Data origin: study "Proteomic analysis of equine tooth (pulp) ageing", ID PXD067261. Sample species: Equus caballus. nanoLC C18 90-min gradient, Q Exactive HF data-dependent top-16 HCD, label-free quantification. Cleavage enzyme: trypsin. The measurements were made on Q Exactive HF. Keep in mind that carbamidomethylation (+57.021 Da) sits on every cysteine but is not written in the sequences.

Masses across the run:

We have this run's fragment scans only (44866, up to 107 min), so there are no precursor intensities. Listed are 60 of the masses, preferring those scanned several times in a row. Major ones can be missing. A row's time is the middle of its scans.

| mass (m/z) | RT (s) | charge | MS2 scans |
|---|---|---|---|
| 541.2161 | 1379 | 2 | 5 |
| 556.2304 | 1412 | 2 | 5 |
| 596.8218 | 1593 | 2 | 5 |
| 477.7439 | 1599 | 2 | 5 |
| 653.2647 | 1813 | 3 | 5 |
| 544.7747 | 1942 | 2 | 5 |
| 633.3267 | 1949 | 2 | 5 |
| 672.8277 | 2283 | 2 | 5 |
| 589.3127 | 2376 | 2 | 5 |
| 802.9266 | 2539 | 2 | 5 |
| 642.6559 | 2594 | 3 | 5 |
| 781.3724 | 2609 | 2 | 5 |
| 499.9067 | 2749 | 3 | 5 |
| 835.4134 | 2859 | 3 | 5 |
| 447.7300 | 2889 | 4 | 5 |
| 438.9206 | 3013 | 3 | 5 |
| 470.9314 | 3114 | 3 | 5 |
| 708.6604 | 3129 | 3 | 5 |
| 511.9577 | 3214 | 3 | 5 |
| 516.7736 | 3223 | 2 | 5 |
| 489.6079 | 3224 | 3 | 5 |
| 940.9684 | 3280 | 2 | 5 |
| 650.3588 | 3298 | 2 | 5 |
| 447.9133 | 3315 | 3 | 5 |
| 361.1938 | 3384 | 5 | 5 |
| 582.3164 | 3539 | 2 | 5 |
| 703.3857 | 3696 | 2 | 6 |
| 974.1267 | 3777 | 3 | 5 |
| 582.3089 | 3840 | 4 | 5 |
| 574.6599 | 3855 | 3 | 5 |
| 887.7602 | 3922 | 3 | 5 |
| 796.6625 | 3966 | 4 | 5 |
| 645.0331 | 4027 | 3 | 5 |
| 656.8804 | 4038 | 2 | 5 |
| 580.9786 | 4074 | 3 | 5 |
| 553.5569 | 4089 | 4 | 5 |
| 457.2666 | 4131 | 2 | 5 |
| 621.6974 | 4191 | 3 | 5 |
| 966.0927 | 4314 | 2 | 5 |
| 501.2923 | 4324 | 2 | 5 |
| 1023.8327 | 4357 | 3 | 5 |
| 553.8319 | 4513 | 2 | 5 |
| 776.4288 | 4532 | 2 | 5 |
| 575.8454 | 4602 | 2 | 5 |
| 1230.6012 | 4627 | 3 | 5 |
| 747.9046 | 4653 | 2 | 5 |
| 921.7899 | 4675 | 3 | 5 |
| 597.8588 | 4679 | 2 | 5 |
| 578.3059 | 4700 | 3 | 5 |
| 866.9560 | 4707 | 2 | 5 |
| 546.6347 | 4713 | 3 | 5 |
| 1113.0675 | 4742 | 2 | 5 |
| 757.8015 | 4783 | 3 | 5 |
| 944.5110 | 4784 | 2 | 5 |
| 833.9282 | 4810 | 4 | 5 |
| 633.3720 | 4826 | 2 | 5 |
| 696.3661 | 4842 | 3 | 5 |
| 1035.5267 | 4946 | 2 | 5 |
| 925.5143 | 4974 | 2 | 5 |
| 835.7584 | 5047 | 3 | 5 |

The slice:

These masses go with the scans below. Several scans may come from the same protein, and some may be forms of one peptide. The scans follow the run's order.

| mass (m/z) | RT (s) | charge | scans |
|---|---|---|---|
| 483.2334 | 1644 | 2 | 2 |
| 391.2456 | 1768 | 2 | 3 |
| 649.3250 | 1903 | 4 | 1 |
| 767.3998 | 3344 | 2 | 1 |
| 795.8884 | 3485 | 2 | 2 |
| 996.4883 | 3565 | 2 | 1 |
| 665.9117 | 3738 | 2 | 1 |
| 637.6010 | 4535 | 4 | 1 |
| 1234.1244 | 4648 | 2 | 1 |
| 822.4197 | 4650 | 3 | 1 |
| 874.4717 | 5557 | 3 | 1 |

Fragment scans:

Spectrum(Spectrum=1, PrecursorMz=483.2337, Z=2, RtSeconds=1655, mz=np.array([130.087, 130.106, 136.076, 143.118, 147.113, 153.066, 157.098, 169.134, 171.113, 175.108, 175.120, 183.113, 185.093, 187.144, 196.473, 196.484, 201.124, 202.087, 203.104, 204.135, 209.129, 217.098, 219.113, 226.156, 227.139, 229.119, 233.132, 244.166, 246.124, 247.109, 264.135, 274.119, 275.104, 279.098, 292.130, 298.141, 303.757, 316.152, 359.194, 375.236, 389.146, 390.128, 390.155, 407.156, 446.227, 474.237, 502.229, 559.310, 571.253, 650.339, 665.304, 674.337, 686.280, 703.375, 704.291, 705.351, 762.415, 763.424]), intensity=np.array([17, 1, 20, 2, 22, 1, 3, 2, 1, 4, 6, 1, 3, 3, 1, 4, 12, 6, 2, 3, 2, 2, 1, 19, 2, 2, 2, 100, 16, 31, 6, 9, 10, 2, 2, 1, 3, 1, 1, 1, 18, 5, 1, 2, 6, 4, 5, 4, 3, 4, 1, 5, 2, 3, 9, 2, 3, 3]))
Matches:
  QYDISDPK (confidence 0.99)
Labelled peaks: y1 at 147.11, y2 at 244.17, y3 at 359.19, y4 at 446.23, y5 at 559.31, y6 at 674.34, b2 at 292.13, b3 at 407.16, y1-17 at 130.09, y2-18 at 226.16, y2-17 at 227.14, b2-18 at 274.12, b2-17 at 275.10, b3-18 at 389.15, b3-17 at 390.13, b4-18 at 502.23, b6-18 at 704.29, a2 at 264.14, IS-18 internal at 183.11, IS internal at 201.12, DI internal at 229.12, YD internal at 279.10, DIS-18 internal at 298.14, DIS internal at 316.15, Y immonium at 136.08

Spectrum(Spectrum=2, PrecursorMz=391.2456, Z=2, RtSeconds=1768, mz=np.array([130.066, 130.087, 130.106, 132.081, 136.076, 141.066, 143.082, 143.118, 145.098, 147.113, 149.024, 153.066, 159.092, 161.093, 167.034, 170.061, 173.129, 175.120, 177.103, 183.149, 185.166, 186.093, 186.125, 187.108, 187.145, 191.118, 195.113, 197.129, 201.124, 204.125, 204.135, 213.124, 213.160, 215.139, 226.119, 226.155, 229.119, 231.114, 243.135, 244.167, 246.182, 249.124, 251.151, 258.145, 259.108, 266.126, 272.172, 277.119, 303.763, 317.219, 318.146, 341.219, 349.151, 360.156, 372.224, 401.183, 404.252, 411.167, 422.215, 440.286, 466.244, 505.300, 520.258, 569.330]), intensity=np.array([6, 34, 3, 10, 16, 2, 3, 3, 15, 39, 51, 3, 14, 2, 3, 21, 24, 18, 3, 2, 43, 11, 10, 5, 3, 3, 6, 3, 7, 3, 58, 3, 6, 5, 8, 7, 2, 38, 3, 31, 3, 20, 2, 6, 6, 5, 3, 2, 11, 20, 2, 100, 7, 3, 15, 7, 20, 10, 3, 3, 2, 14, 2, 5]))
Matches:
  VIEVPPK (confidence 0.98)
Labelled peaks: y1 at 147.11, y2 at 244.17, y3 at 341.22, y4 at 440.29, y5 at 569.33, b2 at 213.16, y1-17 at 130.09, y2-18 at 226.16, a2 at 185.17

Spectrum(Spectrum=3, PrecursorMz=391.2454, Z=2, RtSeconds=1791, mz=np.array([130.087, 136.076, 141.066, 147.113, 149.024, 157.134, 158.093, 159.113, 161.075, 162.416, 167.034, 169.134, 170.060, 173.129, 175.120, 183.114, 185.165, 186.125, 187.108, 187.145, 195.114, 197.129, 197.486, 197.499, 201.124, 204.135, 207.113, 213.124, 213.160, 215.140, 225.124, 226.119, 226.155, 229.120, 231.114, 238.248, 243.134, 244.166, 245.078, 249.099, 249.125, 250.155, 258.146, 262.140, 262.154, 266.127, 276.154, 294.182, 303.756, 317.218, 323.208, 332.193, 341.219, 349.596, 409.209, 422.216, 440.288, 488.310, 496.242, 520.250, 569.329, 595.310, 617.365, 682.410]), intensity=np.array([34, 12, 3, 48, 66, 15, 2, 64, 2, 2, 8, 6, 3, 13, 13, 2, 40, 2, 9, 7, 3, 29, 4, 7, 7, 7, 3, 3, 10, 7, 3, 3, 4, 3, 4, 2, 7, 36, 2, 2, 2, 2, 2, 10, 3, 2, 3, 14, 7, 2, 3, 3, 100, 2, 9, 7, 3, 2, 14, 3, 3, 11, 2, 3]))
The same precursor as scan 2 and at about the same time. Shared peaks include scan 2's b2, y1, y2, y3, y4 and y5.
Matches:
  VIEVPPK (confidence 0.99)
Labelled peaks: y1 at 147.11, y2 at 244.17, y3 at 341.22, y4 at 440.29, y5 at 569.33, y6 at 682.41, b2 at 213.16, y1-17 at 130.09, y2-18 at 226.16, y3-18 at 323.21, b6-18 at 617.37, a2 at 185.17, VPP internal at 294.18

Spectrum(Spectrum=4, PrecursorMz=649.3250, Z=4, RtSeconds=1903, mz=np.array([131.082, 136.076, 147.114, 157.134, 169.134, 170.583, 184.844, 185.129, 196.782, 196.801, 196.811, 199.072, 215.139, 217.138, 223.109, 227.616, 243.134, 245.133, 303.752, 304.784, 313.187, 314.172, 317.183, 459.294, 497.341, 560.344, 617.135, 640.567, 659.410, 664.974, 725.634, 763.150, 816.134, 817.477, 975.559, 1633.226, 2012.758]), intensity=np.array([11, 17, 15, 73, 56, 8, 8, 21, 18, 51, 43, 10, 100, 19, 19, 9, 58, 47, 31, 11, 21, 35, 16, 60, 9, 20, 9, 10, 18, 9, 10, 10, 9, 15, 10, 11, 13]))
Matches:
  LEAIEDDSVKETDSSSASAVTPSKK (confidence 0.90)
Labelled peaks: y1 at 147.11, y4 at 459.29, y5 at 560.34, y6 at 659.41, y8 at 817.48, y10 at 975.56, b2 at 243.13, b3 at 314.17, a2 at 215.14, PSK internal at 313.19

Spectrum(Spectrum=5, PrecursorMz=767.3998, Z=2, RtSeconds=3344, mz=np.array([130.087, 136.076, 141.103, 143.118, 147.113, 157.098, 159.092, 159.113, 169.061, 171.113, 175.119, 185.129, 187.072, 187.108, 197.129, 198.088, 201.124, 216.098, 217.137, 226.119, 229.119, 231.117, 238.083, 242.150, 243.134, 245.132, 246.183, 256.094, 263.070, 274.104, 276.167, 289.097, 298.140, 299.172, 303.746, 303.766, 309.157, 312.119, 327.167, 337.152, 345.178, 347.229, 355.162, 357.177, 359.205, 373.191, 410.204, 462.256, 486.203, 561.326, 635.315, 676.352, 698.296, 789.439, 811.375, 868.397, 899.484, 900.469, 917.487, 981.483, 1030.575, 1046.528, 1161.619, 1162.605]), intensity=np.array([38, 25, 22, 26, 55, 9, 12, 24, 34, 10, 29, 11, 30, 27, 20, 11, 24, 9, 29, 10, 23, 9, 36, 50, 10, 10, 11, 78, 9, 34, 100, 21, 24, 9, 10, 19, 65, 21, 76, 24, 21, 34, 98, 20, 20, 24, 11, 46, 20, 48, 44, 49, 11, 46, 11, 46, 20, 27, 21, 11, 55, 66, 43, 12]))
Matches:
  EGSVMLQIDVDTVK (confidence 0.99)
Labelled peaks: y1 at 147.11, y2 at 246.18, y3 at 347.23, y4 at 462.26, y5 at 561.33, y6 at 676.35, y7 at 789.44, y8 at 917.49, y9 at 1030.58, y10 at 1161.62, b2 at 187.07, b3 at 274.10, y1-17 at 130.09, y8-18 at 899.48, y8-17 at 900.47, b2-18 at 169.06, b3-18 at 256.09, b4-18 at 355.16, b5-18 at 486.20, SV-28 internal at 159.11, SV internal at 187.11, TV internal at 201.12, ML-28 internal at 217.14, ID internal at 229.12, VM internal at 231.12, LQ internal at 242.15, ML internal at 245.13, QID internal at 357.18, MLQ internal at 373.19
Probable second peptide in the scan: VVHCSDLGLSSVPSNIPFDTR (3+), giving y1 at 175.12, y2 at 276.17, y5 at 635.32, b6 at 698.30, b7 at 811.38, b8 at 868.40, b9 at 981.48, y9 at 1046.53

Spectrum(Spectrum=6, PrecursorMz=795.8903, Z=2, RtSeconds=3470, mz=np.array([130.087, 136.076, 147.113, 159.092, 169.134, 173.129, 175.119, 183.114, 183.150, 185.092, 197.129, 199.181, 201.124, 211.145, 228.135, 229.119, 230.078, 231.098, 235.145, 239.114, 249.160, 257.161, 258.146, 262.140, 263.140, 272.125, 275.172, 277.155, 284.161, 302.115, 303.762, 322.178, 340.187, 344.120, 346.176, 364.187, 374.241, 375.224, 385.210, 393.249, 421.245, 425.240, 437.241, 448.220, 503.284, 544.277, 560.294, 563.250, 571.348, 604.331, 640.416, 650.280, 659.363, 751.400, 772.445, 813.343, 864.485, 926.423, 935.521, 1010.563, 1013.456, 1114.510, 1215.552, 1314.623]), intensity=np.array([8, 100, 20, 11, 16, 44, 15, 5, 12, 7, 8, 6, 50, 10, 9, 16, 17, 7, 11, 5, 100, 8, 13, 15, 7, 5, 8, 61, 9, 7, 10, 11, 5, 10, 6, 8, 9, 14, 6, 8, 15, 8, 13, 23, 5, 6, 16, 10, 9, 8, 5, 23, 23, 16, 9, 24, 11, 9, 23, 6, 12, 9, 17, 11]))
Matches:
  IYVTTSLYSDWDK (confidence 0.99)
Labelled peaks: y1 at 147.11, y2 at 262.14, y3 at 448.22, y4 at 563.25, y5 at 650.28, y6 at 813.34, y7 at 926.42, y8 at 1013.46, y9 at 1114.51, y10 at 1215.55, y11 at 1314.62, b2 at 277.16, y1-17 at 130.09, a2 at 249.16, YV-28 internal at 235.15, YV internal at 263.14, DW internal at 302.12, YVT-18 internal at 346.18, YVT internal at 364.19, Y immonium at 136.08, W immonium at 159.09
Probable second peptide in the scan: SINDNIAIFTEVQK (2+), giving b2 at 201.12, y2 at 275.17, y3 at 374.24, y4 at 503.28, y5 at 604.33, y6 at 751.40, y7 at 864.49, y8 at 935.52

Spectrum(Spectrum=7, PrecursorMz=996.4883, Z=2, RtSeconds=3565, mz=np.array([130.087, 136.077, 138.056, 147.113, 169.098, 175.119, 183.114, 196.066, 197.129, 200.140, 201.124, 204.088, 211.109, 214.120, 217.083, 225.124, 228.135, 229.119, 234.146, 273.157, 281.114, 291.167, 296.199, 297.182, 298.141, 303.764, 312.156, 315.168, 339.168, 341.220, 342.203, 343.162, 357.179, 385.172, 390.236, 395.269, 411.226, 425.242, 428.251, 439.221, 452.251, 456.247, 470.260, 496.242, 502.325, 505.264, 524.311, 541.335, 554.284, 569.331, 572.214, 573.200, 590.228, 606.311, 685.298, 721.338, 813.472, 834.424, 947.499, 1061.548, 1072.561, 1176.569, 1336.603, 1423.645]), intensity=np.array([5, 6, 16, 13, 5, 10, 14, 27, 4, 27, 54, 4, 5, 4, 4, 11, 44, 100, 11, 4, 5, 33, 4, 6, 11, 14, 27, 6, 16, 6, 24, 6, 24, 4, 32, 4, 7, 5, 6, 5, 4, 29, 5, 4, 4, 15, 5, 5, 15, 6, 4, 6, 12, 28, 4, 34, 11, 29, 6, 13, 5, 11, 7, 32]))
Matches:
  VELNISCDNLLDTDVGSK (confidence 0.99)
Labelled peaks: y1 at 147.11, y2 at 234.15, y3 at 291.17, y4 at 390.24, y5 at 505.26, y6 at 606.31, y7 at 721.34, y8 at 834.42, y9 at 947.50, y10 at 1061.55, y11 at 1176.57, y12 at 1336.60, y13 at 1423.65, b2 at 229.12, b3 at 342.20, b4 at 456.25, b5 at 569.33, y1-17 at 130.09, y3-18 at 273.16, b2-18 at 211.11, b4-17 at 439.22, a2 at 201.12, a4 at 428.25, a5 at 541.34, LN-28 internal at 200.14, DT internal at 217.08, LN internal at 228.14, NIS internal at 315.17, ELN-18 internal at 339.17, LNI internal at 341.22, DNL internal at 343.16, ELN internal at 357.18, ELNI internal at 470.26

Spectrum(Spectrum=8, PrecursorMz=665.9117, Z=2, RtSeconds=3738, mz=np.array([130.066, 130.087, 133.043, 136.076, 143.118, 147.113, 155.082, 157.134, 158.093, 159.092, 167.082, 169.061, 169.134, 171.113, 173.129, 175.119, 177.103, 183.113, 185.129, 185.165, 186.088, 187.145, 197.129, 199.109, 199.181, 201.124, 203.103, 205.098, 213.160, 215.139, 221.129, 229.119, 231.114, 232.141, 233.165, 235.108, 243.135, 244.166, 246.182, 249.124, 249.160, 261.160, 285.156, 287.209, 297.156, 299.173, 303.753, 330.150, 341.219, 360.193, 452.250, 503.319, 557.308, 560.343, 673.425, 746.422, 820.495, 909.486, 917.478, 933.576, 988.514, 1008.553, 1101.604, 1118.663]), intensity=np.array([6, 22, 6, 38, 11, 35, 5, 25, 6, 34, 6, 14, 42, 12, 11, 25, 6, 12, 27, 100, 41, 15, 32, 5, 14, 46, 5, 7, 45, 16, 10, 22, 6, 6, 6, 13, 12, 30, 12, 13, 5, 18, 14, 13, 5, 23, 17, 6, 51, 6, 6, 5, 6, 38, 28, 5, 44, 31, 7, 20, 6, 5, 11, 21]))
Matches:
  LVGQIFLGGSIVK (confidence 0.99)
Labelled peaks: y1 at 147.11, y2 at 246.18, y5 at 503.32, y6 at 560.34, y7 at 673.43, y8 at 820.50, y9 at 933.58, y11 at 1118.66, b2 at 213.16, y1-17 at 130.09, a2 at 185.17, VGQ internal at 285.16, GQI internal at 299.17

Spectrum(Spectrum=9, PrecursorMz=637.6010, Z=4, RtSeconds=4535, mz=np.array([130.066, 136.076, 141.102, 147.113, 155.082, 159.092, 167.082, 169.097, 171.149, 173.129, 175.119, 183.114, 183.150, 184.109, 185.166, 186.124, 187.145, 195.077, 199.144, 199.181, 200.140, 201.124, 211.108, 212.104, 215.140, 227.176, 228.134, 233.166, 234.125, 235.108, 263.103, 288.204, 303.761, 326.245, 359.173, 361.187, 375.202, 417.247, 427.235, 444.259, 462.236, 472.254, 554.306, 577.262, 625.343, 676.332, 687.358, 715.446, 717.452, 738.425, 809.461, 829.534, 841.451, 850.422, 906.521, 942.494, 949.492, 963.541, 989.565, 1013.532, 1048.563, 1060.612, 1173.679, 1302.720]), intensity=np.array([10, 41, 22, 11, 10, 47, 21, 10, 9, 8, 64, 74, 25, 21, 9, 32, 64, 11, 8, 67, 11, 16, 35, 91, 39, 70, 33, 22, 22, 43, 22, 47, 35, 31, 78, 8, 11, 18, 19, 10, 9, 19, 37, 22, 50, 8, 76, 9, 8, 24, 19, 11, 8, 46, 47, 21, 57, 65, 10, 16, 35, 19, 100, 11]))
Matches:
  LNPNFLVDFGKEPLGPALAHEIR (confidence 0.99)
Labelled peaks: y1 at 175.12, y2 at 288.20, y3 at 417.25, y4 at 554.31, y5 at 625.34, y6 at 738.43, y7 at 809.46, y8 at 906.52, y9 at 963.54, y11 at 1173.68, y12 at 1302.72, b2 at 228.13, b2-17 at 211.11, a2 at 200.14, PNF internal at 359.17, NFL internal at 375.20, FGKE internal at 462.24, PNFL internal at 472.25

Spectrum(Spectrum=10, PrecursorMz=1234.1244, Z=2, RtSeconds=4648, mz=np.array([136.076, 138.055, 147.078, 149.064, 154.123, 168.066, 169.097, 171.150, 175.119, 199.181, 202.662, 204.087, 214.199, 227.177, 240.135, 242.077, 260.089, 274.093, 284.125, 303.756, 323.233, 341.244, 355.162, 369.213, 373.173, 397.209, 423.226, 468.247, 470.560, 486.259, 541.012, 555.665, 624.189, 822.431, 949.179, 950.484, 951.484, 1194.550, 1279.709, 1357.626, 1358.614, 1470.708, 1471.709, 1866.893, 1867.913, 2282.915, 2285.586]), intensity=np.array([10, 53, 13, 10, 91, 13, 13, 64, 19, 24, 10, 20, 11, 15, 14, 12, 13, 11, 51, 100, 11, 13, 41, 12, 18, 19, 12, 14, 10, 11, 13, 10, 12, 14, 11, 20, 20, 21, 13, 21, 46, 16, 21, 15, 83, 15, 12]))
Matches:
  ILDGSLPADILYEDQQCLVFR picked at isotope +2 (confidence 0.80)
  ILDGSLPADILYEDQ[+0.9840]QCLVFR picked at isotope +1 (confidence 0.10)
Labelled peaks under the best match: y1 at 175.12, y6 at 822.43, y7 at 950.48, y9 at 1194.55, y10 at 1357.63, y11 at 1470.71, y15 at 1866.89, b2 at 227.18, b5 at 486.26, b5-18 at 468.25, a2 at 199.18, Y immonium at 136.08, y7 isotope at 951.48, y11 isotope at 1471.71

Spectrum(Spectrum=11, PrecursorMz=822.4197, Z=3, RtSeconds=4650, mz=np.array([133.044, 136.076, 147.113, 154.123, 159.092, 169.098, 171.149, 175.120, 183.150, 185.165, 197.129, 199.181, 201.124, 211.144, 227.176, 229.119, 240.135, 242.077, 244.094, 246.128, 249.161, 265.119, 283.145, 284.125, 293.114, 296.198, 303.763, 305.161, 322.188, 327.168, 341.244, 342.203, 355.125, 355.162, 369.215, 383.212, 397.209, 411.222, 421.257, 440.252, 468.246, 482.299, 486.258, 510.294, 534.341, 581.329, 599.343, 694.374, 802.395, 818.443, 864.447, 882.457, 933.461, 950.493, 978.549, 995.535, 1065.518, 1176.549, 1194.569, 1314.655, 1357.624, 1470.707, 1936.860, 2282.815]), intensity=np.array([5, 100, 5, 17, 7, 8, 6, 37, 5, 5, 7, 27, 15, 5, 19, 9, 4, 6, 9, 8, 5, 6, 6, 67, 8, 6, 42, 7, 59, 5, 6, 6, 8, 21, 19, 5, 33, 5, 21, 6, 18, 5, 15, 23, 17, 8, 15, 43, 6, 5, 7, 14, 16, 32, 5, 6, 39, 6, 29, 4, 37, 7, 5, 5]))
Matches:
  ILDGSLPADILYEDQQCLVFR (confidence 0.99)
Labelled peaks: y1 at 175.12, y2 at 322.19, y3 at 421.26, y4 at 534.34, y5 at 694.37, y7 at 950.49, y8 at 1065.52, y9 at 1194.57, y10 at 1357.62, y11 at 1470.71, b2 at 227.18, b3 at 342.20, b5 at 486.26, b6 at 599.34, b9 at 882.46, b10 at 995.54, y2-17 at 305.16, y7-17 at 933.46, y9-18 at 1176.55, b5-18 at 468.25, b6-18 at 581.33, b9-18 at 864.45, a2 at 199.18, PA internal at 169.10, LP-28 internal at 183.15, SL internal at 201.12, LP internal at 211.14, LD internal at 229.12, DQ internal at 244.09, YE-28 internal at 265.12, PAD internal at 284.13, YE internal at 293.11, SLPA internal at 369.22, LPAD internal at 397.21, PADIL internal at 510.29, C(cam) immonium at 133.04, Y immonium at 136.08

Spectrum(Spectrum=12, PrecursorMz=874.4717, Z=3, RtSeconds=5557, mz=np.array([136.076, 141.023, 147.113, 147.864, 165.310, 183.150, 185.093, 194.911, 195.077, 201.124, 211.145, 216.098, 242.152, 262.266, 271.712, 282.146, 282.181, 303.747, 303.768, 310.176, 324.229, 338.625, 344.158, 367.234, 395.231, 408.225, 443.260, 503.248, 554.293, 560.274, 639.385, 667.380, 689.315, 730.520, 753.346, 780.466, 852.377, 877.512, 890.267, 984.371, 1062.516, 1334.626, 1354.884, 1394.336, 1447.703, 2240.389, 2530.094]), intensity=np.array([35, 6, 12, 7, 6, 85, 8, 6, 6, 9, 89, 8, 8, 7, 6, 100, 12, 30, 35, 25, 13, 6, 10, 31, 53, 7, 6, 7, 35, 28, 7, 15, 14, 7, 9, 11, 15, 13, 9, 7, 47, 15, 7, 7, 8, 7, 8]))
Matches:
  [+42.0106]-AAPLLPLSQQILTGNPLYESYYK (confidence 0.99)
Labelled peaks: y1 at 147.11, y2 at 310.18, y4 at 560.27, y5 at 689.32, y6 at 852.38, y8 at 1062.52, y11 at 1334.63, y12 at 1447.70, b2 at 185.09, b3 at 282.15, b4 at 395.23, a4 at 367.23, PL-28 internal at 183.15, LS internal at 201.12, PL internal at 211.15, SQ internal at 216.10, QI internal at 242.15, APL internal at 282.18, PLL internal at 324.23, SQQ internal at 344.16, PLYE internal at 503.25, PLSQQ internal at 554.29, PLSQQI internal at 667.38, PLYESY internal at 753.35, Y immonium at 136.08

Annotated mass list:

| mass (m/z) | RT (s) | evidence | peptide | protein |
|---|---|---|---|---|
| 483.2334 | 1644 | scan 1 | QYDISDPK | SELENBP1 |
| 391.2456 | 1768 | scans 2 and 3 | VIEVPPK | SELENBP1 |
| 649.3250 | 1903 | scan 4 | LEAIEDDSVKETDSSSASAVTPSKK | USP14 |
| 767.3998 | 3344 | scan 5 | EGSVMLQIDVDTVK | SELENBP1 |
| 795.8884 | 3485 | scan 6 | IYVTTSLYSDWDK | SELENBP1 |
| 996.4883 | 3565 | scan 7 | VELNISCDNLLDTDVGSK | CPNE3 |
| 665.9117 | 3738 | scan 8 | LVGQIFLGGSIVK | SELENBP1 |
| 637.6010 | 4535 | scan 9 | LNPNFLVDFGKEPLGPALAHEIR | SELENBP1 |
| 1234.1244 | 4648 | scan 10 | ILDGSLPADILYEDQQCLVFR picked at isotope +2 (uncertain) | HINT2 |
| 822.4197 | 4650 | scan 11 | ILDGSLPADILYEDQQCLVFR | HINT2 |
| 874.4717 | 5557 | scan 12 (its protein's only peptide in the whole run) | [+42.0106]-AAPLLPLSQQILTGNPLYESYYK | EPS15L1 (rests on one peptide) |

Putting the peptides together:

- Scans 1, 2, 3, 5, 6, 8 and 9: 6 peptides of Methanethiol oxidase (SELENBP1, A0A5F5PKV5). These scans cover residues 316-322, 360-367, 371-383, 425-437, 446-459 and 464-486 of its 498 residues.